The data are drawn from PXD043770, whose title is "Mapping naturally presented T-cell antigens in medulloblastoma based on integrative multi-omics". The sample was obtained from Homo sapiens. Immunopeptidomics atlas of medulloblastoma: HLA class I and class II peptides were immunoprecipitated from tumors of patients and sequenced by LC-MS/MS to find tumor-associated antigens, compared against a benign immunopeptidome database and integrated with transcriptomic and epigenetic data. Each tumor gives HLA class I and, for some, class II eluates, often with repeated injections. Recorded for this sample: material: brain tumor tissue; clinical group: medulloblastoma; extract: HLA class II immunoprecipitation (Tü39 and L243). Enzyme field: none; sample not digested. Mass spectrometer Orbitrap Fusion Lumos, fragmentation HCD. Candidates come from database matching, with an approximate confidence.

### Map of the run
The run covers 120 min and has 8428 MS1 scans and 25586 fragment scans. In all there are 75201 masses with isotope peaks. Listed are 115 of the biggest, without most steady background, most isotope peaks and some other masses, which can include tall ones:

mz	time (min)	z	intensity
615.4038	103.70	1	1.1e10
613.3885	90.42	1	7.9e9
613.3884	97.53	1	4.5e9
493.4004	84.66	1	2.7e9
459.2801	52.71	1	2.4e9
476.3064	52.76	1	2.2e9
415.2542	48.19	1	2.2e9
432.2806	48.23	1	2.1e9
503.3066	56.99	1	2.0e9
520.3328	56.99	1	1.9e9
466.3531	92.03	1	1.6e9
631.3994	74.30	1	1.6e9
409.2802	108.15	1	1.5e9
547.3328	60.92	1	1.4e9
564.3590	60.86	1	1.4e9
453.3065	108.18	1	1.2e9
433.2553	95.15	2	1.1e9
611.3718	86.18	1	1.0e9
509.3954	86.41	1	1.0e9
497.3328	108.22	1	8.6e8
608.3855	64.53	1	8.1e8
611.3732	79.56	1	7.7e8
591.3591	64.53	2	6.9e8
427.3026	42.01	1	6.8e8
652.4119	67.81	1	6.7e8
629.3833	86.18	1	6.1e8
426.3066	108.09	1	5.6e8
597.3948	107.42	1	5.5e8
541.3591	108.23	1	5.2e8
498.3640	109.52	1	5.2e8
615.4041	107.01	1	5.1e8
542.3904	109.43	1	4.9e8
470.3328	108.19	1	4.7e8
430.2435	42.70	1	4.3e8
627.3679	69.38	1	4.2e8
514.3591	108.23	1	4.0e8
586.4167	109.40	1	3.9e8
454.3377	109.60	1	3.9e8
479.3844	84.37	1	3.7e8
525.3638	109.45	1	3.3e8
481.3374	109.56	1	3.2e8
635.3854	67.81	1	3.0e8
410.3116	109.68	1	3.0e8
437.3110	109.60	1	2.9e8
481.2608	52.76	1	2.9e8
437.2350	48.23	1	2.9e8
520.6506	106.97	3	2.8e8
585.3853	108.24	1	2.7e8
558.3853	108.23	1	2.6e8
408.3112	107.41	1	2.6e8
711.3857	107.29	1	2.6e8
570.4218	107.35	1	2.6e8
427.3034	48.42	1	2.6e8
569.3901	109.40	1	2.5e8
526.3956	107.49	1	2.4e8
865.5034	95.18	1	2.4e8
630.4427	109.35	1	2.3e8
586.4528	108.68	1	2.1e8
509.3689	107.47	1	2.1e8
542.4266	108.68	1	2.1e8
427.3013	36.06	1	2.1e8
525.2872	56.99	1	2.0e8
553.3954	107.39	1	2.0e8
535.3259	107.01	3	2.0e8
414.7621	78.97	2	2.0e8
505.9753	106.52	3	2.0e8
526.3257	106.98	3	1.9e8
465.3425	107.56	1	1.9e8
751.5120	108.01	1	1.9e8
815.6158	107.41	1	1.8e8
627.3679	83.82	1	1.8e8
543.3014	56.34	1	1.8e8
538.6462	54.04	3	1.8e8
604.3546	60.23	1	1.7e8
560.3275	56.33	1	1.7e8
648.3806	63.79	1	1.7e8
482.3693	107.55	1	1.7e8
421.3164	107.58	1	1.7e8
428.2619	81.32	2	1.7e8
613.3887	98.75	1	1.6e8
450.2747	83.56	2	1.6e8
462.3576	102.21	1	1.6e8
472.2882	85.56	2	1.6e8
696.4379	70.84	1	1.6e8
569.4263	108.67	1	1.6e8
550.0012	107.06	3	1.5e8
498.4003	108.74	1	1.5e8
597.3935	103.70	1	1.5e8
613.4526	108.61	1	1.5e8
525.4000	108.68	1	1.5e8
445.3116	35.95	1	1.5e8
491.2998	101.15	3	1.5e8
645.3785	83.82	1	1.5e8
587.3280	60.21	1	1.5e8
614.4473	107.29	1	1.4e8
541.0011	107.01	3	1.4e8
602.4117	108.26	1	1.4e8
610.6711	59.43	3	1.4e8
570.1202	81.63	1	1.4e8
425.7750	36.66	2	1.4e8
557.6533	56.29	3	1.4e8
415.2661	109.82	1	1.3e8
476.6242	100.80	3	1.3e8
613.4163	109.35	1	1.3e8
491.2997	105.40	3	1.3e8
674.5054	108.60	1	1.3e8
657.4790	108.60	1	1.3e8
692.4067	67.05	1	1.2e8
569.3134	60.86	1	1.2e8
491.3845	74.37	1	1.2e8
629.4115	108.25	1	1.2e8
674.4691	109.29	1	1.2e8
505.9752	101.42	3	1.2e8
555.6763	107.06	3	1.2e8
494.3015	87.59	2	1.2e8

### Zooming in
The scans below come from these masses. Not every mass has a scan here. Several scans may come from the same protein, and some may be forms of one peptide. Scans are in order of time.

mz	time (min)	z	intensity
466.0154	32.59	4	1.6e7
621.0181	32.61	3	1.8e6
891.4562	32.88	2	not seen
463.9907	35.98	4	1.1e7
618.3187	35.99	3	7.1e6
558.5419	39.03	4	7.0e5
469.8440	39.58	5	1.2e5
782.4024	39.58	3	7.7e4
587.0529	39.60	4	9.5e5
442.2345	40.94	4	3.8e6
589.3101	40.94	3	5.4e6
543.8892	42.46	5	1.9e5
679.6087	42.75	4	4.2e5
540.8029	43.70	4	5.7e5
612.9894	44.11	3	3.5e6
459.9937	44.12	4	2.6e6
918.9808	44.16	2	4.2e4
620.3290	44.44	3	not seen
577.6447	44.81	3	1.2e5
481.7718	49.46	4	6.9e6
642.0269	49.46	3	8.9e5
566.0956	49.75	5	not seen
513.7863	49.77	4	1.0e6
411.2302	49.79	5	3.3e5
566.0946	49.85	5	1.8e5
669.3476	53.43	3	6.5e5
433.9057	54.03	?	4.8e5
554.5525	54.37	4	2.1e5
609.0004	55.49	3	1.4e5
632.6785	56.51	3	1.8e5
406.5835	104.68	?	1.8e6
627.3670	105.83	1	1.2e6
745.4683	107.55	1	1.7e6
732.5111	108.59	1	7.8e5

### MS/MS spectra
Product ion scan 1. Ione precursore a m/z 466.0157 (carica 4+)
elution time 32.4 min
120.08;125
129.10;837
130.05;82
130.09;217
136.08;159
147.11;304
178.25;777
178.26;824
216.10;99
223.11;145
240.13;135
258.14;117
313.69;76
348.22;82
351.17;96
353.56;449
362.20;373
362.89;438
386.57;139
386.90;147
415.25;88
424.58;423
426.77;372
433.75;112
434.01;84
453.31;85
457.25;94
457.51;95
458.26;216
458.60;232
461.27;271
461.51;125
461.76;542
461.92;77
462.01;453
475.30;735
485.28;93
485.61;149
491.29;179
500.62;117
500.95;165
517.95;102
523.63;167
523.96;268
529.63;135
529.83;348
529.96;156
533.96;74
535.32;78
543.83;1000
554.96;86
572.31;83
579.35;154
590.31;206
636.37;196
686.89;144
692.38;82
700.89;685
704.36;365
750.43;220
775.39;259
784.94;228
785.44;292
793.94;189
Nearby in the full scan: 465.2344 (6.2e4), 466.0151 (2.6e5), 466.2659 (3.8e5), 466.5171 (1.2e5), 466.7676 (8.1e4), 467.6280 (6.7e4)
Proposed peptide: ELRARLLPHANEVSQK
Confidence: 99%
Source protein: Apolipoprotein A-IV (APOA4, P06727)
Labelled peaks:
129.10 y1-H2O
130.09 y1-NH3
147.11 y1
216.10 internal-SQ
258.14 y2-NH3
313.69 b5²⁺
362.20 y3
362.89 b9³⁺
386.57 b10³⁺
386.90 b10³⁺ iso1
424.58 b11³⁺
426.77 b7²⁺
433.75 y15⁴⁺
434.01 y15⁴⁺ iso1
461.27 y4
461.51 prec-H2O⁴⁺
461.76 prec-NH3⁴⁺
462.01 prec-NH3⁴⁺ iso1
475.30 b8²⁺
500.62 b13³⁺
500.95 b13³⁺ iso1
529.63 b14³⁺
529.96 b14³⁺ iso1
535.32 b9-NH3²⁺
543.83 b9²⁺
572.31 b15³⁺
579.35 b10²⁺
590.31 y5
636.37 b11²⁺
692.38 b12-NH3²⁺
700.89 b12²⁺
704.36 y6
750.43 b13²⁺
775.39 y7
784.94 b14-H2O²⁺
785.44 b14-H2O²⁺ iso1
793.94 b14²⁺

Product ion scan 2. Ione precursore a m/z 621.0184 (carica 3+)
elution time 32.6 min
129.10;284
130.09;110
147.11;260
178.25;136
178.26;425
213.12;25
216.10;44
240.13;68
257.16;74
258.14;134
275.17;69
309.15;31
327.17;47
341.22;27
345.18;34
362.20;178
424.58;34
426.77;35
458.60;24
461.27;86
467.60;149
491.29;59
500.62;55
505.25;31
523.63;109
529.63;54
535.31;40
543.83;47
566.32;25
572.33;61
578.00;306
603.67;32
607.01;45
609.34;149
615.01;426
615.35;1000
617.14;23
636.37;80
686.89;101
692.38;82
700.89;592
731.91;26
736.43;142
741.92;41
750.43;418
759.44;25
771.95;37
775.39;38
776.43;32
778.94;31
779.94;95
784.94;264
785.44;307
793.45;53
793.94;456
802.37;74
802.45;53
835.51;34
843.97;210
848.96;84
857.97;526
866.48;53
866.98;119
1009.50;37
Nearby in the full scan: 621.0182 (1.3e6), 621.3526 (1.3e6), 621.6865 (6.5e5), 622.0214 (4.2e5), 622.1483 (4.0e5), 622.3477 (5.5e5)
Same neutral mass as scan 1, at another charge and at about the same time. Shared peaks include that scan's b11²⁺, b12²⁺, b13²⁺, b14²⁺, y1, y3, y4 and y7.
Proposed peptide: ELRARLLPHANEVSQK
Confidence: 99%
Source protein: Apolipoprotein A-IV (APOA4, P06727)
Labelled peaks:
129.10 y1-H2O
130.09 y1-NH3
147.11 y1
216.10 internal-SQ
257.16 y2-H2O
258.14 y2-NH3
275.17 y2
345.18 y3-NH3
362.20 y3
426.77 b7²⁺
461.27 y4
505.25 y9²⁺
543.83 b9²⁺
578.00 y15³⁺
609.34 b5-NH3
615.01 prec-H2O³⁺
615.35 prec-NH3³⁺
636.37 b11²⁺
692.38 b12-NH3²⁺
700.89 b12²⁺
731.91 y13²⁺
741.92 b13-NH3²⁺
750.43 b13²⁺
775.39 y7
784.94 b14-H2O²⁺
785.44 b14-H2O²⁺ iso1
793.94 b14²⁺
835.51 b7-NH3
848.96 b15-H2O²⁺
857.97 b15²⁺
1009.50 y9

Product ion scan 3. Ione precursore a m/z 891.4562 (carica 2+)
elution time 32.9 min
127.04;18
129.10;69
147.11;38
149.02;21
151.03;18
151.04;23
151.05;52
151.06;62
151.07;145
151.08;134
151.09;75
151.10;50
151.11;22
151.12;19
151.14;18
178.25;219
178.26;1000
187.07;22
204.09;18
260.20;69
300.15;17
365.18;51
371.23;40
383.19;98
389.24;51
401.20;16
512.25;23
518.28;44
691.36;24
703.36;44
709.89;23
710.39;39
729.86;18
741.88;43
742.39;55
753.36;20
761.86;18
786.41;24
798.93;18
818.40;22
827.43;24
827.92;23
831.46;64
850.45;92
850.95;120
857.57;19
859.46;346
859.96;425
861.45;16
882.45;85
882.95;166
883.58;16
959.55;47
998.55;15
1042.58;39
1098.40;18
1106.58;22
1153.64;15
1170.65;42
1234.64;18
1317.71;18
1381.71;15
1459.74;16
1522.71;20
Proposed peptide: EGLTFQM(ox)KKNAEELK
Confidence: 99%
Source protein: Apolipoprotein A-IV (APOA4, P06727)
Labelled peaks:
129.10 y1-H2O
147.11 y1
187.07 b2
260.20 y2
300.15 b3
371.23 y3-H2O
383.19 b4-H2O
389.24 y3
401.20 b4
518.28 y4
691.36 y11²⁺
703.36 y6
741.88 y12²⁺
742.39 y12²⁺ iso1
761.86 b13²⁺
818.40 b14²⁺
831.46 y7
859.46 prec-CH4SO²⁺
859.96 prec-CH4SO²⁺ iso1
882.45 prec-H2O²⁺
882.95 prec-NH3²⁺
959.55 y8
1042.58 y9-CH4SO
1106.58 y9
1170.65 y10-CH4SO
1234.64 y10
1317.71 y11-CH4SO
1381.71 y11
1522.71 b13

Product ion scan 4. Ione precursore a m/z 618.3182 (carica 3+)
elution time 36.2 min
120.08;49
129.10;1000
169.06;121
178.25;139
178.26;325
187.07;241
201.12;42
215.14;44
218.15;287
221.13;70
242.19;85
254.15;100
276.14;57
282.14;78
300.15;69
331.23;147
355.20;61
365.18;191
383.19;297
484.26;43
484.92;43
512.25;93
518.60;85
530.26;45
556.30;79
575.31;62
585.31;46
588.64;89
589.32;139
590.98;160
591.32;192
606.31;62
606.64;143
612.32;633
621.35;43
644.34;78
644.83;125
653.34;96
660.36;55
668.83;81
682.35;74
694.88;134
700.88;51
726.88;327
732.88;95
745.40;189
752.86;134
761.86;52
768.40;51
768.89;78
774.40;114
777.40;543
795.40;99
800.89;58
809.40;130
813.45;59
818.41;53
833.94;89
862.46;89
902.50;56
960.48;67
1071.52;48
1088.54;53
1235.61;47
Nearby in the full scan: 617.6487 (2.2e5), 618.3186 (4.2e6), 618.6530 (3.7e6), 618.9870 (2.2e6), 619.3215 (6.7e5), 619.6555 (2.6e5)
Compared with scan 3, the neutral mass is about 71.03 Da heavier. The peaks in common include scan 3's b2, b3, b13²⁺ and b14²⁺. Shifted by that mass: that scan's y1 to 218.15 (y2 here), y2 to 331.23 (y3 here), y4 to 589.32 (y5 here), y6 to 774.40 (y7 here), y7 to 902.50 (y8 here).
Proposed peptide: EGLTFQM(ox)KKNAEELKA
Confidence: 99%
Source protein: Apolipoprotein A-IV (APOA4, P06727)
Labelled peaks:
120.08 F immonium
169.06 b2-H2O
187.07 b2
201.12 y2-NH3
215.14 internal-LT
218.15 y2
242.19 internal-LK
276.14 internal-FQ
282.14 b3-H2O
300.15 b3
331.23 y3
383.19 b4-H2O
518.60 y13³⁺
530.26 b5-H2O
556.30 y14³⁺
575.31 y15³⁺
589.32 y5
612.32 prec-H2O³⁺
621.35 y11-CH4SO²⁺
644.34 y11-H2O²⁺
644.83 y11-NH3²⁺
653.34 y11²⁺
660.36 y6
694.88 y12-CH4SO²⁺
726.88 y12²⁺
745.40 y13-CH4SO²⁺
752.86 b13-H2O²⁺
761.86 b13²⁺
768.40 y13-H2O²⁺
768.89 y13-NH3²⁺
774.40 y7
777.40 y13²⁺
809.40 b14-H2O²⁺
818.41 b14²⁺
833.94 y14²⁺
862.46 y15²⁺
902.50 y8

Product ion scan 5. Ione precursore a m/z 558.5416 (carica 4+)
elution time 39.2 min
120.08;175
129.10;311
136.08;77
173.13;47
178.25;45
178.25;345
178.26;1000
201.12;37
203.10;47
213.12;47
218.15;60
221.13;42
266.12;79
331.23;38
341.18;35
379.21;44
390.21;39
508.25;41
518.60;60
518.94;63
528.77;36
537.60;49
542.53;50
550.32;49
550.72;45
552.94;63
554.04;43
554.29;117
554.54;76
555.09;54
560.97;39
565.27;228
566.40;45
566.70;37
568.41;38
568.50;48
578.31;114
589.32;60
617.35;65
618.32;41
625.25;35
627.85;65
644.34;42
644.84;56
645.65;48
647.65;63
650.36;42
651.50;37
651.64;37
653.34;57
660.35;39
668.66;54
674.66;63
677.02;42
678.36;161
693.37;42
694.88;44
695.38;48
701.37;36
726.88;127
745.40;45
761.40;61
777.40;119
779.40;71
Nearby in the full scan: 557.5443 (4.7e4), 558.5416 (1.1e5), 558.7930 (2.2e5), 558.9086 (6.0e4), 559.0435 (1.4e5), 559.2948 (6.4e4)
Compared with scan 4, this peptide measures about 378.20 Da heavier. Shared peaks include that scan's y2, y3, y5, y11²⁺, y12²⁺, y13²⁺ and y13³⁺. Moved by the same mass: scan 4's b2 to 565.27 (b5 here), b3 to 678.36 (b6 here).
Proposed peptide: HQLEGLTFQM(ox)KKNAEELKA
Confidence: 99%
Source protein: Apolipoprotein A-IV (APOA4, P06727)
Labelled peaks:
120.08 F immonium
201.12 y2-NH3
218.15 y2
266.12 b2
331.23 y3
379.21 b3
390.21 b7²⁺
508.25 b4
518.60 y13³⁺
518.94 y13³⁺ iso1
554.04 prec-H2O⁴⁺
554.29 prec-NH3⁴⁺
554.54 prec-NH3⁴⁺ iso1
565.27 b5
589.32 y5
618.32 y16³⁺
644.34 y11-H2O²⁺
644.84 y11-H2O²⁺ iso1
650.36 a6
653.34 y11²⁺
678.36 b6
694.88 y12-CH4SO²⁺
695.38 y12-CH4SO²⁺ iso1
726.88 y12²⁺
745.40 y13-CH4SO²⁺
761.40 b7-H2O
777.40 y13²⁺
779.40 b7

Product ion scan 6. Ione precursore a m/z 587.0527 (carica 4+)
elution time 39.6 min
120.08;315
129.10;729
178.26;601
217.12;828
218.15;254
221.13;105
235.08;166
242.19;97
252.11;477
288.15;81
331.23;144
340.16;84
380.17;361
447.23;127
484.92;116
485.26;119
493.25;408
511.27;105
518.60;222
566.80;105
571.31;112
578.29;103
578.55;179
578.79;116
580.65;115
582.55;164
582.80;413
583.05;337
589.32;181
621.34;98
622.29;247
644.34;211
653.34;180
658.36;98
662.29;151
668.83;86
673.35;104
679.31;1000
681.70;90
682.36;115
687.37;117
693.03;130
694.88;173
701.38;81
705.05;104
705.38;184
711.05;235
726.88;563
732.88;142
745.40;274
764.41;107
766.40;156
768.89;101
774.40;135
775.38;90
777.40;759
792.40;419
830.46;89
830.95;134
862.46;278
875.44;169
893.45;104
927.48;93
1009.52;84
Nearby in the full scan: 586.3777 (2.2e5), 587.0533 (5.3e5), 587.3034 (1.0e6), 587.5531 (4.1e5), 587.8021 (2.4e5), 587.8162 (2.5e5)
Relative to scan 5, this peptide measures about 114.04 Da heavier. Recurring here: that scan's y2, y3, y5, y11²⁺, y12²⁺, y13²⁺ and y13³⁺. Moved by the same mass: scan 5's b2 to 380.17 (b3 here), b3 to 493.25 (b4 here), b4 to 622.29 (b5 here), b5 to 679.31 (b6 here), b6 to 792.40 (b7 here).
Proposed peptide: NHQLEGLTFQM(ox)KKNAEELKA
Confidence: 99%
Source protein: Apolipoprotein A-IV (APOA4, P06727)
Labelled peaks:
120.08 F immonium
218.15 y2
235.08 b2-NH3
242.19 internal-LK
252.11 b2
331.23 y3
340.16 b6²⁺
380.17 b3
447.23 b8²⁺
484.92 y12³⁺
485.26 y12³⁺ iso1
493.25 b4
518.60 y13³⁺
571.31 y5-H2O
582.55 prec-H2O⁴⁺
582.80 prec-NH3⁴⁺
583.05 prec-NH3⁴⁺ iso1
589.32 y5
621.34 y11-CH4SO²⁺
622.29 b5
644.34 y11-H2O²⁺
653.34 y11²⁺
662.29 b6-NH3
679.31 b6
694.88 y12-CH4SO²⁺
726.88 y12²⁺
745.40 y13-CH4SO²⁺
764.41 a7
768.89 y13-NH3²⁺
774.40 y7
777.40 y13²⁺
792.40 b7
830.46 y15-CH4SO²⁺
862.46 y15²⁺
875.44 b8-H2O
893.45 b8

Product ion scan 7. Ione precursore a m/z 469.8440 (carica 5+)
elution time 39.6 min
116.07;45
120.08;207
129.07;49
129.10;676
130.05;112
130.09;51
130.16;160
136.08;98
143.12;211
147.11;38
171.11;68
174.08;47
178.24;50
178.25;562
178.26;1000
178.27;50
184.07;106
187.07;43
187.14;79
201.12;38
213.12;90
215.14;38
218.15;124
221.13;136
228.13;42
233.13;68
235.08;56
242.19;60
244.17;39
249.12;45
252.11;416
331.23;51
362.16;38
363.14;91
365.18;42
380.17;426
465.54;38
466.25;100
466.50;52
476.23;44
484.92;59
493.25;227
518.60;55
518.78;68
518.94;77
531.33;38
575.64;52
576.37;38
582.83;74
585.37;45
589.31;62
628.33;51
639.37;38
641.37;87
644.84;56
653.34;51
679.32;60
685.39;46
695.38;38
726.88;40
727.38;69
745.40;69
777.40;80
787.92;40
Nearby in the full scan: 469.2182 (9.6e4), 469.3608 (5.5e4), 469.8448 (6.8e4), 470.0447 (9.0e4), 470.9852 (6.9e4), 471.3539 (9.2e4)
The same neutral mass as scan 6, in a different charge state and at about the same time. Recurring here: that scan's y2, y3, y5, y11²⁺, y12²⁺, y12³⁺, y13²⁺ and y13³⁺.
Proposed peptide: NHQLEGLTFQM(ox)KKNAEELKA
Confidence: 99%
Source protein: Apolipoprotein A-IV (APOA4, P06727)
Labelled peaks:
120.08 F immonium
201.12 y2-NH3
218.15 y2
235.08 b2-NH3
252.11 b2
331.23 y3
362.16 b3-H2O
363.14 b3-NH3
380.17 b3
476.23 b4-NH3
484.92 y12³⁺
493.25 b4
518.60 y13³⁺
518.94 y13³⁺ iso1
589.31 y5
644.84 y11-NH3²⁺
653.34 y11²⁺
679.32 b6
726.88 y12²⁺
727.38 y12²⁺ iso1
745.40 y13-CH4SO²⁺
777.40 y13²⁺

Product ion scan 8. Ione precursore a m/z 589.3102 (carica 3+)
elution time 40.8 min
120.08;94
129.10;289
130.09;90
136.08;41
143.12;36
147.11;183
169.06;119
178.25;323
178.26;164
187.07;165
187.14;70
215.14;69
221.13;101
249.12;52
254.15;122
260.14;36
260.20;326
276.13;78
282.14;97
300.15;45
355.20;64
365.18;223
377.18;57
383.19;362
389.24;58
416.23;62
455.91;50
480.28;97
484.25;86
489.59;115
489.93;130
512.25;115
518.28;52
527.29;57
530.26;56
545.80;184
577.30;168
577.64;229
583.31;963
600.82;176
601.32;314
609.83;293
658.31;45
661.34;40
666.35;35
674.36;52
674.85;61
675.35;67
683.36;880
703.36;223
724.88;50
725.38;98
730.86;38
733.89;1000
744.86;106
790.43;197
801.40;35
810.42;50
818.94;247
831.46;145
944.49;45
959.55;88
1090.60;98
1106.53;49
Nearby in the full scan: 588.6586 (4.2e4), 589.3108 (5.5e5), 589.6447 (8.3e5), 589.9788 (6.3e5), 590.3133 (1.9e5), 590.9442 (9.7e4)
Relative to scan 3, this peptide measures about 15.99 Da lighter. Recurring here: that scan's b3, y1, y2, y3, y4, y6, y7 and y8. Shifted by that mass, divided by the ion's charge: that scan's b14²⁺ to 810.42, y9 to 1090.60, y11²⁺ to 683.36, y12²⁺ to 733.89.
Proposed peptide: EGLTFQMKKNAEELK
Confidence: 99%
Source protein: Apolipoprotein A-IV (APOA4, P06727)
Labelled peaks:
120.08 F immonium
129.10 y1-H2O
130.09 y1-NH3
147.11 y1
169.06 b2-H2O
187.07 b2
187.14 internal-LT-CO
215.14 internal-LT
221.13 internal-TF-CO
249.12 internal-TF
260.14 internal-MK
260.20 y2
276.13 internal-FQ
282.14 b3-H2O
300.15 b3
377.18 internal-TFQ
383.19 b4-H2O
389.24 y3
416.23 y7²⁺
480.28 y8²⁺
489.59 y12³⁺
489.93 y12³⁺ iso1
518.28 y4
527.29 y13³⁺
530.26 b5-H2O
545.80 y9²⁺
583.31 prec-H2O³⁺
600.82 y10-H2O²⁺
601.32 y10-NH3²⁺
609.83 y10²⁺
658.31 b6-H2O
674.36 y11-H2O²⁺
674.85 y11-NH3²⁺
675.35 y11-NH3²⁺ iso1
683.36 y11²⁺
703.36 y6
724.88 y12-H2O²⁺
725.38 y12-NH3²⁺
733.89 y12²⁺
744.86 b13-H2O²⁺
790.43 y13²⁺
801.40 b14-H2O²⁺
810.42 b14²⁺
818.94 y14²⁺
831.46 y7
959.55 y8
1090.60 y9

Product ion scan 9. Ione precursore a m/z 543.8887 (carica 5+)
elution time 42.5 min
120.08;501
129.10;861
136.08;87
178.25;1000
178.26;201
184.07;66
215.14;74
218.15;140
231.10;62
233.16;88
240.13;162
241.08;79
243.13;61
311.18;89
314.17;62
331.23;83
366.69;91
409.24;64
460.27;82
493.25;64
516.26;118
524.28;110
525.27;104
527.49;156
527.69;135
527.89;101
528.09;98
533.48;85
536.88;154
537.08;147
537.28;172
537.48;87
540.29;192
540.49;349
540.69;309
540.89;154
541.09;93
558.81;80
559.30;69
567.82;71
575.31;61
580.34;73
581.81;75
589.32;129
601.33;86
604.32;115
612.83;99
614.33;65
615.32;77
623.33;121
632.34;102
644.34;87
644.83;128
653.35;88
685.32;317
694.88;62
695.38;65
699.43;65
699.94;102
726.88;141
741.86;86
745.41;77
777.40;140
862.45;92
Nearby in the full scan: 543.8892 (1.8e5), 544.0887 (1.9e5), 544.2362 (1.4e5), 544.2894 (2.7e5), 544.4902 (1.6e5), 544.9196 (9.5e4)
Against scan 7, this peptide measures about 370.22 Da heavier. Shared peaks include that scan's y2, y3, y5, y11²⁺, y12²⁺ and y13²⁺.
Proposed peptide: EKLNHQLEGLTFQM(ox)KKNAEELKA
Confidence: 90%
Source protein: Apolipoprotein A-IV (APOA4, P06727)
Labelled peaks:
120.08 F immonium
218.15 y2
240.13 b2-H2O
331.23 y3
366.69 b6-H2O²⁺
460.27 y4
493.25 internal-LNHQ
516.26 b9-H2O²⁺
525.27 b9²⁺
540.29 prec-H2O⁵⁺
540.49 prec-NH3⁵⁺
540.69 prec-NH3⁵⁺ iso1
540.89 prec-NH3⁵⁺ iso2
541.09 prec-NH3⁵⁺ iso3
575.31 y15³⁺
581.81 b10²⁺
589.32 y5
604.32 b5-H2O
623.33 b11-H2O²⁺
632.34 b11²⁺
644.34 y11-H2O²⁺
644.83 y11-NH3²⁺
653.35 y11²⁺
694.88 y12-CH4SO²⁺
695.38 y12-CH4SO²⁺ iso1
726.88 y12²⁺
777.40 y13²⁺
862.45 y15²⁺

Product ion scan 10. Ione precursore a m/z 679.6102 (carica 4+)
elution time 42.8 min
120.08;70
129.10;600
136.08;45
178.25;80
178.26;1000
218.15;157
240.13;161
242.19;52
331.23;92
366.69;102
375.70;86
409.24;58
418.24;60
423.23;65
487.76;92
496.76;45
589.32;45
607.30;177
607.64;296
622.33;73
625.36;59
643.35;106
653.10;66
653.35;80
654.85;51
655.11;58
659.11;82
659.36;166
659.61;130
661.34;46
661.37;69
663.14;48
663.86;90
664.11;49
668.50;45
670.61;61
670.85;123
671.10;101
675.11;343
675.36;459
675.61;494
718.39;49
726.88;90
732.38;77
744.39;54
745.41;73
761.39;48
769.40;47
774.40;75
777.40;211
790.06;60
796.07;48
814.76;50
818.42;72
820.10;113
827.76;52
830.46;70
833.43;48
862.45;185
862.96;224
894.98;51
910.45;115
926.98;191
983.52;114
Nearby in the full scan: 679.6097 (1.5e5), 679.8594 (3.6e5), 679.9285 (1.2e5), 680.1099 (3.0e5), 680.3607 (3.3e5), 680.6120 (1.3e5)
Same neutral mass as scan 9, at another charge and at about the same time. The peaks in common include that scan's y2, y3, y5, y11²⁺, y12²⁺, y13²⁺ and y15²⁺.
Proposed peptide: EKLNHQLEGLTFQM(ox)KKNAEELKA
Confidence: 99%
Source protein: Apolipoprotein A-IV (APOA4, P06727)
Labelled peaks:
120.08 F immonium
218.15 y2
240.13 b2-H2O
331.23 y3
366.69 b6-H2O²⁺
375.70 b6²⁺
423.23 b7-H2O²⁺
487.76 b8-H2O²⁺
496.76 b8²⁺
589.32 y5
622.33 b5
653.35 y11²⁺
675.11 prec-H2O⁴⁺
675.36 prec-NH3⁴⁺
675.61 prec-NH3⁴⁺ iso1
726.88 y12²⁺
732.38 b6-H2O
744.39 y19³⁺
745.41 y13-CH4SO²⁺
761.39 b13-NH3²⁺
774.40 y7
777.40 y13²⁺
820.10 y21³⁺
830.46 y15-CH4SO²⁺
833.43 b21³⁺
862.45 y15²⁺
862.96 y15²⁺ iso1
894.98 y16-CH4SO²⁺
926.98 y16²⁺
983.52 y17²⁺

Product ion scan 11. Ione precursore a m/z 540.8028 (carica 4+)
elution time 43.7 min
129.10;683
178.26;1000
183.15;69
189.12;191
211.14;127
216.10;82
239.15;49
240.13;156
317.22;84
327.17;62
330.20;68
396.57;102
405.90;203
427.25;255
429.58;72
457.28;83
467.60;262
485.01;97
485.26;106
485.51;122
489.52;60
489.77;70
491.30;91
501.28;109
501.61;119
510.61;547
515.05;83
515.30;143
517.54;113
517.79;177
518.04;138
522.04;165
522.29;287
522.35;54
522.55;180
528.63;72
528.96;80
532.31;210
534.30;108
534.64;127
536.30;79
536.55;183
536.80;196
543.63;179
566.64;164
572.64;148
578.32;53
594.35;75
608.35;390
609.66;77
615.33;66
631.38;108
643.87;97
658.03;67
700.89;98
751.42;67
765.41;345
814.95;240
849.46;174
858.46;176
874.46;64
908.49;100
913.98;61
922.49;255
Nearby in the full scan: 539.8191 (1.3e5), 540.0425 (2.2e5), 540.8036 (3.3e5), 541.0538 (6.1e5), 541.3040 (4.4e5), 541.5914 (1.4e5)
Proposed peptide: EELRARLLPHANEVSQKIG
Confidence: 99%
Source protein: Apolipoprotein A-IV (APOA4, P06727)
Labelled peaks:
183.15 internal-LP-CO
189.12 y2
211.14 internal-LP
216.10 internal-SQ
317.22 y3
405.90 b10³⁺
429.58 b11³⁺
457.28 internal-SQKI
467.60 b12³⁺
491.30 b8²⁺
510.61 b13³⁺
532.31 y5
536.30 prec-H2O⁴⁺
536.55 prec-NH3⁴⁺
536.80 prec-NH3⁴⁺ iso1
543.63 b14³⁺
572.64 b15³⁺
608.35 b10²⁺
615.33 b16³⁺
631.38 y6
643.87 b11²⁺
658.03 b17³⁺
700.89 b12²⁺
765.41 b13²⁺
814.95 b14²⁺
849.46 b15-H2O²⁺
858.46 b15²⁺
874.46 y8
913.98 b16-NH3²⁺
922.49 b16²⁺

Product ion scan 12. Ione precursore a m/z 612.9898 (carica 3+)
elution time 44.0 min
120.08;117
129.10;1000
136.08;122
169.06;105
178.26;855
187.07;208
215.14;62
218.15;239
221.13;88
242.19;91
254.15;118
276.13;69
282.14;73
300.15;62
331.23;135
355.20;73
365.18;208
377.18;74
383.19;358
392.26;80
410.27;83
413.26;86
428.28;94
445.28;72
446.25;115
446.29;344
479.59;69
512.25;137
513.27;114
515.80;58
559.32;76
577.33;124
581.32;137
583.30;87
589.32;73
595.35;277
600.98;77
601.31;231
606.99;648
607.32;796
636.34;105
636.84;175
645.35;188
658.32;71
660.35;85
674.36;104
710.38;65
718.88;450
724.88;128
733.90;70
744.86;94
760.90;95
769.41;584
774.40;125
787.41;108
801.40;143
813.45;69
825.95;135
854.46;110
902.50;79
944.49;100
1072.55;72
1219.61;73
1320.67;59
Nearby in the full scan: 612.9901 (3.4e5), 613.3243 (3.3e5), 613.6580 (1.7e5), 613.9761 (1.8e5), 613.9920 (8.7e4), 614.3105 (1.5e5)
Against scan 4, this peptide measures about 15.99 Da lighter. The peaks in common include that scan's b2, b3, y2, y3, y5, y6, y7 and y8. Shifted by that mass, divided by the ion's charge: that scan's y11²⁺ to 645.35, y12²⁺ to 718.88, y13²⁺ to 769.41, y13³⁺ to 513.27, y14²⁺ to 825.95.
Proposed peptide: EGLTFQMKKNAEELKA
Confidence: 99%
Source protein: Apolipoprotein A-IV (APOA4, P06727)
Labelled peaks:
120.08 F immonium
169.06 b2-H2O
187.07 b2
215.14 internal-LT
218.15 y2
242.19 internal-LK
276.13 internal-FQ
282.14 b3-H2O
300.15 b3
331.23 y3
377.18 internal-TFQ
383.19 b4-H2O
513.27 y13³⁺
515.80 y9²⁺
581.32 y10²⁺
589.32 y5
606.99 prec-H2O³⁺
607.32 prec-NH3³⁺
636.34 y11-H2O²⁺
636.84 y11-NH3²⁺
645.35 y11²⁺
658.32 b6-H2O
660.35 y6
710.38 y12-NH3²⁺
718.88 y12²⁺
744.86 b13-H2O²⁺
760.90 y13-NH3²⁺
769.41 y13²⁺
774.40 y7
801.40 b14-H2O²⁺
825.95 y14²⁺
854.46 y15²⁺
902.50 y8

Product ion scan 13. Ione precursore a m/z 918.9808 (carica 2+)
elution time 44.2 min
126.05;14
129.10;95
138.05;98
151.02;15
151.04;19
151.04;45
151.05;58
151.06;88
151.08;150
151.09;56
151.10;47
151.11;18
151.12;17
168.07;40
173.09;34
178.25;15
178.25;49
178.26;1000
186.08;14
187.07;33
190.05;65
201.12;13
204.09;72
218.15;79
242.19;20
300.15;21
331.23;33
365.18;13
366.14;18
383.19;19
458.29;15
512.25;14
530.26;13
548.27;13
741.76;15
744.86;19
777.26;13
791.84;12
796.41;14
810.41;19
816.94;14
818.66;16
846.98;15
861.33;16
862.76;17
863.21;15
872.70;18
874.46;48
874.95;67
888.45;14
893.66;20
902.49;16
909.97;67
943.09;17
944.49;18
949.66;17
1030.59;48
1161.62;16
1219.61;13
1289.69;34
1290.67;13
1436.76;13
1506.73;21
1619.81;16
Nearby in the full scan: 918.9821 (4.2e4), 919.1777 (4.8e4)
Same neutral mass as scan 12, at another charge and at about the same time. Shared peaks include scan 12's b2, b3, y2, y3 and y8.
Proposed peptide: EGLTFQMKKNAEELKA
Confidence: 99%
Source protein: Apolipoprotein A-IV (APOA4, P06727)
Labelled peaks:
187.07 b2
201.12 y2-NH3
218.15 y2
300.15 b3
331.23 y3
383.19 b4-H2O
530.26 b5-H2O
548.27 b5
744.86 b13-H2O²⁺
810.41 b14²⁺
816.94 y14-H2O²⁺
874.46 b15²⁺
874.95 b15²⁺ iso1
902.49 y8
909.97 prec-H2O²⁺
1030.59 y9
1161.62 y10
1289.69 y11
1436.76 y12
1506.73 b13
1619.81 b14

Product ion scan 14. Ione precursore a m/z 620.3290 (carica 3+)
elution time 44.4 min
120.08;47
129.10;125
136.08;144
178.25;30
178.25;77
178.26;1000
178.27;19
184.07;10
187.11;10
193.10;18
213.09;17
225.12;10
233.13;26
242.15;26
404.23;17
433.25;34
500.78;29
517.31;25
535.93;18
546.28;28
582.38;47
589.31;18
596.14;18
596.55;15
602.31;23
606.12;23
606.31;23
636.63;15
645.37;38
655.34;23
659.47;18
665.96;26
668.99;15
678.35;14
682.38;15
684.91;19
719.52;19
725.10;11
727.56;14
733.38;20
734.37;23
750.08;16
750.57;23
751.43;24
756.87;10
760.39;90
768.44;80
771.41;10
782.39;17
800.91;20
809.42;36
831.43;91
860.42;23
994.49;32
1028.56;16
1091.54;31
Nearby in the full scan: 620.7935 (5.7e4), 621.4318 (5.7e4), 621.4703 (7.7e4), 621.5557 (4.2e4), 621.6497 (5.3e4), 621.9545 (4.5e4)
Proposed peptide: LQQRLEPYADQLRTQ
Confidence: 99%
Source protein: Apolipoprotein A-IV (APOA4, P06727)
Labelled peaks:
136.08 Y immonium
225.12 b2-NH3
242.15 b2
404.23 y3
433.25 b7²⁺
517.31 y4
546.28 y9²⁺
645.37 y5
760.39 y6
768.44 b6
800.91 y13-NH3²⁺
809.42 y13²⁺
831.43 y7
994.49 y8
1028.56 b8
1091.54 y9

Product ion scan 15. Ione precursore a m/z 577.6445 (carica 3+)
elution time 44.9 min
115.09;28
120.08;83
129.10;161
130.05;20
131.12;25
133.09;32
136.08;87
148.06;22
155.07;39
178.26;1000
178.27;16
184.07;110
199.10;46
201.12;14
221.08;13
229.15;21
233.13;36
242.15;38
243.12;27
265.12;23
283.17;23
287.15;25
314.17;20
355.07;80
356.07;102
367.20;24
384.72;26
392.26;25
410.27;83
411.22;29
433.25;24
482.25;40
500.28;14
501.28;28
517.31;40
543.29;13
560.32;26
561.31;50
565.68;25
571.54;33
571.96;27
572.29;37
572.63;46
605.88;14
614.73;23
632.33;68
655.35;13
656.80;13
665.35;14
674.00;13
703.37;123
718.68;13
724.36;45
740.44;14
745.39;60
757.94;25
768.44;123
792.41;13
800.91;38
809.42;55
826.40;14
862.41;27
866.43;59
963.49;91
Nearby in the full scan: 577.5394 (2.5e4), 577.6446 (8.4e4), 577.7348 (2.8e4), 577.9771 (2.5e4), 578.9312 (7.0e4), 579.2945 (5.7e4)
Relative to scan 14, this peptide measures about 128.05 Da lighter. The peaks in common include that scan's b2, b6 and b7²⁺. Moved by the same mass: scan 14's y5 to 517.31 (y4 here), y6 to 632.33 (y5 here), y7 to 703.37 (y6 here), y8 to 866.43 (y7 here), y9 to 963.49 (y8 here).
Proposed peptide: LQQRLEPYADQLRT
Confidence: 99%
Source protein: Apolipoprotein A-IV (APOA4, P06727)
Labelled peaks:
136.08 Y immonium
242.15 b2
384.72 b6²⁺
433.25 b7²⁺
482.25 y8²⁺
500.28 y4-NH3
517.31 y4
632.33 y5
703.37 y6
740.44 a6
745.39 y12²⁺
768.44 b6
800.91 y13-NH3²⁺
809.42 y13²⁺
866.43 y7
963.49 y8

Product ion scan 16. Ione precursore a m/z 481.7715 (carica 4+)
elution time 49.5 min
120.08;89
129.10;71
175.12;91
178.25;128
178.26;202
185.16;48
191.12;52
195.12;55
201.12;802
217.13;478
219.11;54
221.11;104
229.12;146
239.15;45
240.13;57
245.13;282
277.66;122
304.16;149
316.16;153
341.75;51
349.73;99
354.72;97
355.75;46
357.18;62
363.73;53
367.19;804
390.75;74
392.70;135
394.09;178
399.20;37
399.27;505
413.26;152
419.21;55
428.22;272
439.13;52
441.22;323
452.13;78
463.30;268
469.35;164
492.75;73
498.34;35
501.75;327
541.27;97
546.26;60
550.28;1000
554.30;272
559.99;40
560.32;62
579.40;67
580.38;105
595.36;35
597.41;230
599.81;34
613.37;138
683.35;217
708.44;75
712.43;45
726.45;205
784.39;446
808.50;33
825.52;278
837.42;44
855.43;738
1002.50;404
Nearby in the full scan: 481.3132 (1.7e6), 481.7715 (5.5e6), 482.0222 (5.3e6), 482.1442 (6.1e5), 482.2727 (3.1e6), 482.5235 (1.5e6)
Proposed peptide: DLQKKLVPFATELHER
Confidence: 99%
Source protein: Apolipoprotein A-IV (APOA4, P06727)
Labelled peaks:
120.08 F immonium
175.12 y1
191.12 internal-FA-CO
201.12 a2
217.13 internal-PF-CO
219.11 internal-FA
221.11 y3²⁺
229.12 b2
245.13 internal-PF
277.66 y4²⁺
304.16 y2
316.16 internal-PFA
354.72 b6-H2O²⁺
357.18 b3
363.73 b6²⁺
367.19 y9³⁺
392.70 y6²⁺
413.26 b7²⁺
419.21 y7-H2O²⁺
428.22 y7²⁺
441.22 y3
469.35 internal-KKLV
492.75 y8-H2O²⁺
498.34 internal-LQKK
501.75 y8²⁺
541.27 y9-H2O²⁺
546.26 internal-PFATE
550.28 y9²⁺
554.30 y4
595.36 b5-H2O
599.81 y10²⁺
613.37 b5
683.35 y5
708.44 b6-H2O
726.45 b6
784.39 y6
825.52 b7
837.42 y7-H2O
855.43 y7
1002.50 y8

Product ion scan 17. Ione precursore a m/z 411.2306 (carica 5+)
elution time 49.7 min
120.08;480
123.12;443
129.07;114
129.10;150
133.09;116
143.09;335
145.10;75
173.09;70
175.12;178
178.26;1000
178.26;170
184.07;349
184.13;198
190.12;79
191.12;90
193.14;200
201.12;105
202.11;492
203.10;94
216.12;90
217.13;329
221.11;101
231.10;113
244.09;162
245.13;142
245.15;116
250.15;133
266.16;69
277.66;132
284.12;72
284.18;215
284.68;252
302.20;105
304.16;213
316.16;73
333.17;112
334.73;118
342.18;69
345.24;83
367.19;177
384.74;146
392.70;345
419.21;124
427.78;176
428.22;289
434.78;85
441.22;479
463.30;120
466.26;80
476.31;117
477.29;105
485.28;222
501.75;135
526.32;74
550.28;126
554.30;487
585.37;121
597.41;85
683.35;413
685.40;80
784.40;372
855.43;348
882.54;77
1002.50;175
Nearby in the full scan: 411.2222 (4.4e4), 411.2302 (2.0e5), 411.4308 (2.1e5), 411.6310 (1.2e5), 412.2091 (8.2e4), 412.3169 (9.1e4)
Relative to scan 16, the neutral mass is about 128.06 Da heavier. Recurring here: scan 16's y6, y6²⁺, y7, y7²⁺, y8, y8²⁺, y9²⁺ and y9³⁺. Moved by the same mass, divided by the ion's charge: scan 16's b7²⁺ to 477.29 (b9²⁺ here).
Proposed peptide: AGDLQKKLVPFATELHER
Confidence: 99%
Source protein: Apolipoprotein A-IV (APOA4, P06727)
Labelled peaks:
120.08 F immonium
129.07 b2
145.10 internal-AT-CO
173.09 internal-AT
175.12 y1
203.10 internal-TE-CO
217.13 internal-PF-CO
221.11 y3²⁺
231.10 internal-TE
244.09 b3
245.13 internal-PF
277.66 y4²⁺
304.16 y2
316.16 internal-PFA
333.17 y5-H2O²⁺
342.18 y5²⁺
367.19 y9³⁺
392.70 y6²⁺
419.21 y7-H2O²⁺
428.22 y7²⁺
441.22 y3
477.29 b9²⁺
501.75 y8²⁺
550.28 y9²⁺
554.30 y4
683.35 y5
685.40 b13²⁺
784.40 y6
855.43 y7
1002.50 y8

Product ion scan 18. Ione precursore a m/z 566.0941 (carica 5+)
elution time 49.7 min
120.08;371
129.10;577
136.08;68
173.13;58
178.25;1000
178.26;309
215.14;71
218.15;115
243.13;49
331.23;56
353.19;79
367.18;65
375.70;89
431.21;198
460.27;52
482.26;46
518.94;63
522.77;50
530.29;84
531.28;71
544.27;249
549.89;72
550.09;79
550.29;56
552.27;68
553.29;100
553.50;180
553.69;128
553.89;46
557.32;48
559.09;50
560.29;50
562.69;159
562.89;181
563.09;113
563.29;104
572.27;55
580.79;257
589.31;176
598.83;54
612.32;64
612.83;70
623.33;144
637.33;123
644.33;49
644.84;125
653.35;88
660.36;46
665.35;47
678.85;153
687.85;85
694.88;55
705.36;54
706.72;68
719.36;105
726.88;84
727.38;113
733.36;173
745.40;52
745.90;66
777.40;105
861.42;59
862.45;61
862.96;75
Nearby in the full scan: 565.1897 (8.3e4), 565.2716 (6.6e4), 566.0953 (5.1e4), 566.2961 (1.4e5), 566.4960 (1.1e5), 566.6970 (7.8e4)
Compared with scan 10, this peptide measures about 111.02 Da heavier. Recurring here: that scan's y2, y3, y5, y11²⁺, y12²⁺, y13²⁺ and y15²⁺. Shifted by that mass, divided by the ion's charge: that scan's b5 to 733.36 (b6 here), b6²⁺ to 431.21 (b7²⁺ here), b8²⁺ to 552.27 (b9²⁺ here).
Proposed peptide: (pyro)-QEKLNHQLEGLTFQM(ox)KKNAEELKA
Confidence: 99%
Source protein: Apolipoprotein A-IV (APOA4, P06727)
Labelled peaks:
120.08 F immonium
218.15 y2
331.23 y3
367.18 b6²⁺
431.21 b7²⁺
460.27 y4
482.26 b4
552.27 b9²⁺
553.29 prec-CH4SO⁵⁺
553.50 prec-CH4SO⁵⁺ iso1
553.69 prec-CH4SO⁵⁺ iso2
553.89 prec-CH4SO⁵⁺ iso3
562.69 prec-NH3⁵⁺
562.89 prec-NH3⁵⁺ iso1
563.09 prec-NH3⁵⁺ iso2
563.29 prec-NH3⁵⁺ iso3
572.27 b10-NH3²⁺
580.79 b10²⁺
589.31 y5
637.33 b11²⁺
644.33 y11-H2O²⁺
644.84 y11-NH3²⁺
653.35 y11²⁺
660.36 y6
678.85 b12-H2O²⁺
687.85 b12²⁺
694.88 y12-CH4SO²⁺
705.36 a6
726.88 y12²⁺
727.38 y12²⁺ iso1
733.36 b6
745.40 y13-CH4SO²⁺
745.90 y13-CH4SO²⁺ iso1
777.40 y13²⁺
861.42 b7
862.45 y15²⁺
862.96 y15²⁺ iso1

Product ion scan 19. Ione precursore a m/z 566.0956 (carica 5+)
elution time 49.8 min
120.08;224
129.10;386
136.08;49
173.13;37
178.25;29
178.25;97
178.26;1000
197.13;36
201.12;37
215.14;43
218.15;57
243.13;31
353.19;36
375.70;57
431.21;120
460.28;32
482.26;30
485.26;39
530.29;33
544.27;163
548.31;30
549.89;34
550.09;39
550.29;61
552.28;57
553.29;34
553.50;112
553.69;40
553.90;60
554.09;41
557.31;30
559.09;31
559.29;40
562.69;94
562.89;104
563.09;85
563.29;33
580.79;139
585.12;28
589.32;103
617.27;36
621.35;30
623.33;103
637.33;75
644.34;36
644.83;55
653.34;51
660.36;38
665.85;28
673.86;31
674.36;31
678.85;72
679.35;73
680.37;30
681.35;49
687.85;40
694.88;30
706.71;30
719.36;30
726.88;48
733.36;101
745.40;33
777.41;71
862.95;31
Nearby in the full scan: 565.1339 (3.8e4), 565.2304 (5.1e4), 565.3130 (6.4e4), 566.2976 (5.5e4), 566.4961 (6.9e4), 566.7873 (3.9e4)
The same precursor as scan 18 and at about the same time. Recurring here: scan 18's b12²⁺, y2, y4, y5, y6, y11²⁺, y12²⁺ and y13²⁺.
Proposed peptide: (pyro)-QEKLNHQLEGLTFQM(ox)KKNAEELKA
Confidence: 99%
Source protein: Apolipoprotein A-IV (APOA4, P06727)
Labelled peaks:
120.08 F immonium
201.12 y2-NH3
218.15 y2
431.21 b7²⁺
460.28 y4
482.26 b4
552.28 b9²⁺
553.29 prec-CH4SO⁵⁺
562.69 prec-NH3⁵⁺
562.89 prec-NH3⁵⁺ iso1
563.09 prec-NH3⁵⁺ iso2
563.29 prec-NH3⁵⁺ iso3
580.79 b10²⁺
589.32 y5
621.35 y11-CH4SO²⁺
637.33 b11²⁺
644.34 y11-H2O²⁺
644.83 y11-NH3²⁺
653.34 y11²⁺
660.36 y6
678.85 b12-H2O²⁺
679.35 b12-H2O²⁺ iso1
687.85 b12²⁺
694.88 y12-CH4SO²⁺
726.88 y12²⁺
733.36 b6
745.40 y13-CH4SO²⁺
777.41 y13²⁺

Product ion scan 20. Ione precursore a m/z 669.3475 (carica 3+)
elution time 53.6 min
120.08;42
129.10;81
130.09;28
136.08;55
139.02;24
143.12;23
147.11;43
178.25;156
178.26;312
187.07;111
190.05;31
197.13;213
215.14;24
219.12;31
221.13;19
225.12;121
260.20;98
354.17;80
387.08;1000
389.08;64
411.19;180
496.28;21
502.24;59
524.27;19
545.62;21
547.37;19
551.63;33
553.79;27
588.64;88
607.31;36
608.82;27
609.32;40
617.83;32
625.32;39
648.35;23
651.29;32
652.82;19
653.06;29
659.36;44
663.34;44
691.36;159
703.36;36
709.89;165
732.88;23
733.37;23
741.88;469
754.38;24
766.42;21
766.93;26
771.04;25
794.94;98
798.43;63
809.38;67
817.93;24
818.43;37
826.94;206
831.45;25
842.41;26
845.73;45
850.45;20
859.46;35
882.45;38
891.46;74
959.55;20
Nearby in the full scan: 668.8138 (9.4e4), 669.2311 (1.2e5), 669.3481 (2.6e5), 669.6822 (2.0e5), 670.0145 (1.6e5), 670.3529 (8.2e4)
Compared with scan 3, the neutral mass is about 224.12 Da heavier. Shared peaks include that scan's y1, y2, y6, y7, y8, y11²⁺ and y12²⁺. Moved by the same mass: that scan's b2 to 411.19 (b4 here), b3 to 524.27 (b5 here), b4 to 625.32 (b6 here).
Proposed peptide: (pyro)-QLEGLTFQM(ox)KKNAEELK
Confidence: 99%
Source protein: Apolipoprotein A-IV (APOA4, P06727)
Labelled peaks:
120.08 F immonium
129.10 y1-H2O
130.09 y1-NH3
147.11 y1
187.07 internal-EG
197.13 a2
215.14 internal-LT
225.12 b2
260.20 y2
354.17 b3
411.19 b4
496.28 a5
524.27 b5
551.63 y14³⁺
553.79 y9²⁺
607.31 b6-H2O
608.82 y10-H2O²⁺
609.32 y10-NH3²⁺
617.83 y10²⁺
625.32 b6
659.36 y11-CH4SO²⁺
663.34 prec-H2O³⁺
691.36 y11²⁺
703.36 y6
709.89 y12-CH4SO²⁺
732.88 y12-H2O²⁺
733.37 y12-NH3²⁺
741.88 y12²⁺
754.38 b7-H2O
766.42 y13-CH4SO²⁺
766.93 y13-CH4SO²⁺ iso1
794.94 y14-CH4SO²⁺
798.43 y13²⁺
817.93 y14-H2O²⁺
818.43 y14-NH3²⁺
826.94 y14²⁺
831.45 y7
859.46 y15-CH4SO²⁺
891.46 y15²⁺
959.55 y8

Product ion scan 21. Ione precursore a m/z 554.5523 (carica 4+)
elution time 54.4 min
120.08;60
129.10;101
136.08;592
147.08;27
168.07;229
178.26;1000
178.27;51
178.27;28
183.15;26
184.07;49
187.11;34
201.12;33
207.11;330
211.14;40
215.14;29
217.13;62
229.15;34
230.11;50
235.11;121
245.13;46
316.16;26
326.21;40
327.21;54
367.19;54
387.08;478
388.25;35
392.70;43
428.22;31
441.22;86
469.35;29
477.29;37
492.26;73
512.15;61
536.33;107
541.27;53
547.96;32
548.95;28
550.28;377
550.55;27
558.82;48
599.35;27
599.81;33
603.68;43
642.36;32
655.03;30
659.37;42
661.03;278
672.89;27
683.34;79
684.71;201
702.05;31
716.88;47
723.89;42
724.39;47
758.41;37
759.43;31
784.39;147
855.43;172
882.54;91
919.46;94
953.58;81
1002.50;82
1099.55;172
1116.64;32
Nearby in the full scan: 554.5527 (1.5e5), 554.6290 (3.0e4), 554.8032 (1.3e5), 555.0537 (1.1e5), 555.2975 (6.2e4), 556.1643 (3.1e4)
Compared with scan 17, this peptide measures about 163.06 Da heavier. The peaks in common include scan 17's y5, y6, y6²⁺, y7, y7²⁺, y8, y9²⁺ and y9³⁺. Shifted by that mass, divided by the ion's charge: that scan's b9²⁺ to 558.82 (b10²⁺ here).
Proposed peptide: YAGDLQKKLVPFATELHER
Confidence: 99%
Source protein: Apolipoprotein A-IV (APOA4, P06727)
Labelled peaks:
120.08 F immonium
136.08 Y immonium
207.11 a2
217.13 internal-PF-CO
235.11 b2
245.13 internal-PF
316.16 internal-PFA
367.19 y9³⁺
392.70 y6²⁺
428.22 y7²⁺
441.22 y3
469.35 internal-KKLV
541.27 y9-H2O²⁺
550.28 y9²⁺
558.82 b10²⁺
599.81 y10²⁺
603.68 y15³⁺
661.03 y17³⁺
683.34 y5
684.71 y18³⁺
758.41 b14-NH3²⁺
784.39 y6
855.43 y7
1002.50 y8
1099.55 y9
1116.64 b10

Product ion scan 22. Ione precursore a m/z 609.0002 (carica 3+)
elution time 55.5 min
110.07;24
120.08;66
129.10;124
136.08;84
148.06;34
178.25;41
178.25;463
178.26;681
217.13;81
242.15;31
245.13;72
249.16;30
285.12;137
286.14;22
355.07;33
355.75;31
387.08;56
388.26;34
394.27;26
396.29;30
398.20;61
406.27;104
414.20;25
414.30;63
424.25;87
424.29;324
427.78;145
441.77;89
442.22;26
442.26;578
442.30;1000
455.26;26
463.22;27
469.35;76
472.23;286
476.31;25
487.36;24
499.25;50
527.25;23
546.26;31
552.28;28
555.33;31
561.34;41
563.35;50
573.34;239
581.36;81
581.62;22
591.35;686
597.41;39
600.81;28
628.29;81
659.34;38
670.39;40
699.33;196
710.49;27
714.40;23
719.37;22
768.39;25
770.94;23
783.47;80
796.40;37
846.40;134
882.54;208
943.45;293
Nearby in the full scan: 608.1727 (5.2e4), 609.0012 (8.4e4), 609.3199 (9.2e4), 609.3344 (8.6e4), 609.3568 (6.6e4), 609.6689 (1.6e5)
Proposed peptide: GDLQKKLVPFATELHE
Confidence: 99%
Source protein: Apolipoprotein A-IV (APOA4, P06727)
Labelled peaks:
110.07 H immonium
120.08 F immonium
148.06 y1
285.12 y2
286.14 b3
398.20 y3
414.20 b4
441.77 b8²⁺
463.22 y8-H2O²⁺
472.23 y8²⁺
527.25 y4
546.26 internal-PFATE
555.33 b10-NH3²⁺
628.29 y5
659.34 internal-PFATEL
670.39 b6
699.33 y6
714.40 b13²⁺
770.94 b14²⁺
783.47 b7
846.40 y7
882.54 b8
943.45 y8

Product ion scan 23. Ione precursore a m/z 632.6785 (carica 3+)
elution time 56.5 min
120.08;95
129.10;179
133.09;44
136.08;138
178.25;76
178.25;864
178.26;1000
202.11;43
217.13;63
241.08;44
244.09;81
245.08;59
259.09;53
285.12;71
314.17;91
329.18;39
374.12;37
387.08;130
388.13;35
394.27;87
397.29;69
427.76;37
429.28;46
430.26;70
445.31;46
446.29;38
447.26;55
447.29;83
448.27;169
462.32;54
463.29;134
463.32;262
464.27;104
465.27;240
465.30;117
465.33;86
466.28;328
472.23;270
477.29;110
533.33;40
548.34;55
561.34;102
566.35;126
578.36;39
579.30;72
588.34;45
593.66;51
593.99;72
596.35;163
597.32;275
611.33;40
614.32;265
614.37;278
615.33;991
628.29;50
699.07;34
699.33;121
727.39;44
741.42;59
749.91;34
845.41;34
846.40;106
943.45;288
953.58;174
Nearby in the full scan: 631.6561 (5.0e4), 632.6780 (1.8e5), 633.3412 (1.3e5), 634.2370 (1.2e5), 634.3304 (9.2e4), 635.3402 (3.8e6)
Compared with scan 22, this peptide measures about 71.03 Da heavier. The peaks in common include that scan's y2, y5, y6, y7, y8 and y8²⁺. Shifted by that mass, divided by the ion's charge: that scan's b6 to 741.42 (b7 here), b8 to 953.58 (b9 here), b8²⁺ to 477.29 (b9²⁺ here), b13²⁺ to 749.91 (b14²⁺ here).
Proposed peptide: AGDLQKKLVPFATELHE
Confidence: 99%
Source protein: Apolipoprotein A-IV (APOA4, P06727)
Labelled peaks:
120.08 F immonium
244.09 b3
285.12 y2
427.76 b8²⁺
472.23 y8²⁺
477.29 b9²⁺
628.29 y5
699.33 y6
741.42 b7
749.91 b14²⁺
846.40 y7
943.45 y8
953.58 b9

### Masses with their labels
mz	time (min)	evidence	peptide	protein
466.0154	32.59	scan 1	ELRARLLPHANEVSQK	APOA4
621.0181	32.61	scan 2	ELRARLLPHANEVSQK	APOA4
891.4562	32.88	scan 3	EGLTFQM(ox)KKNAEELK	APOA4
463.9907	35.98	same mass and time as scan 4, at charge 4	EGLTFQM(ox)KKNAEELKA	APOA4
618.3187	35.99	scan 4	EGLTFQM(ox)KKNAEELKA	APOA4
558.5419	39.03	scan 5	HQLEGLTFQM(ox)KKNAEELKA	APOA4
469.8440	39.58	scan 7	NHQLEGLTFQM(ox)KKNAEELKA	APOA4
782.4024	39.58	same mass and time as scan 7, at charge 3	NHQLEGLTFQM(ox)KKNAEELKA	APOA4
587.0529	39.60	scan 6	NHQLEGLTFQM(ox)KKNAEELKA	APOA4
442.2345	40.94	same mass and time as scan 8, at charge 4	EGLTFQMKKNAEELK	APOA4
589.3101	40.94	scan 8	EGLTFQMKKNAEELK	APOA4
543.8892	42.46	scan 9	EKLNHQLEGLTFQM(ox)KKNAEELKA	APOA4
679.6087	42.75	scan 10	EKLNHQLEGLTFQM(ox)KKNAEELKA	APOA4
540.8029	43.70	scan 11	EELRARLLPHANEVSQKIG	APOA4
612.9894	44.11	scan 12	EGLTFQMKKNAEELKA	APOA4
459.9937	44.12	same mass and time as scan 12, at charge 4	EGLTFQMKKNAEELKA	APOA4
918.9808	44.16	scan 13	EGLTFQMKKNAEELKA	APOA4
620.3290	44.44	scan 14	LQQRLEPYADQLRTQ	APOA4
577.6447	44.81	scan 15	LQQRLEPYADQLRT	APOA4
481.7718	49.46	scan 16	DLQKKLVPFATELHER	APOA4
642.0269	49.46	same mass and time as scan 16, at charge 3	DLQKKLVPFATELHER	APOA4
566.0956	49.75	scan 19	(pyro)-QEKLNHQLEGLTFQM(ox)KKNAEELKA	APOA4
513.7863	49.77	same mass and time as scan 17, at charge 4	AGDLQKKLVPFATELHER	APOA4
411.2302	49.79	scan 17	AGDLQKKLVPFATELHER	APOA4
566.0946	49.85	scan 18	(pyro)-QEKLNHQLEGLTFQM(ox)KKNAEELKA	APOA4
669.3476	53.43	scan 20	(pyro)-QLEGLTFQM(ox)KKNAEELK	APOA4
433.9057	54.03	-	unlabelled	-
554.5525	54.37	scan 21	YAGDLQKKLVPFATELHER	APOA4
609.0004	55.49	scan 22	GDLQKKLVPFATELHE	APOA4
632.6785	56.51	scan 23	AGDLQKKLVPFATELHE	APOA4
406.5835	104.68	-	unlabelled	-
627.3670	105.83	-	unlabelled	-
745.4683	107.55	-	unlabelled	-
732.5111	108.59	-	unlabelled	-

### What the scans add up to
- Scans 1, 2, 3, 4, 5, 6, 7, 8, 9, 10, 11, 12, 13, 14, 15, 16, 17, 18, 19, 20, 21, 22 and 23: 16 peptides of Apolipoprotein A-IV (APOA4, P06727). These scans cover residues 72-90, 107-125, 131-145 and 231-254 of its 396 residues.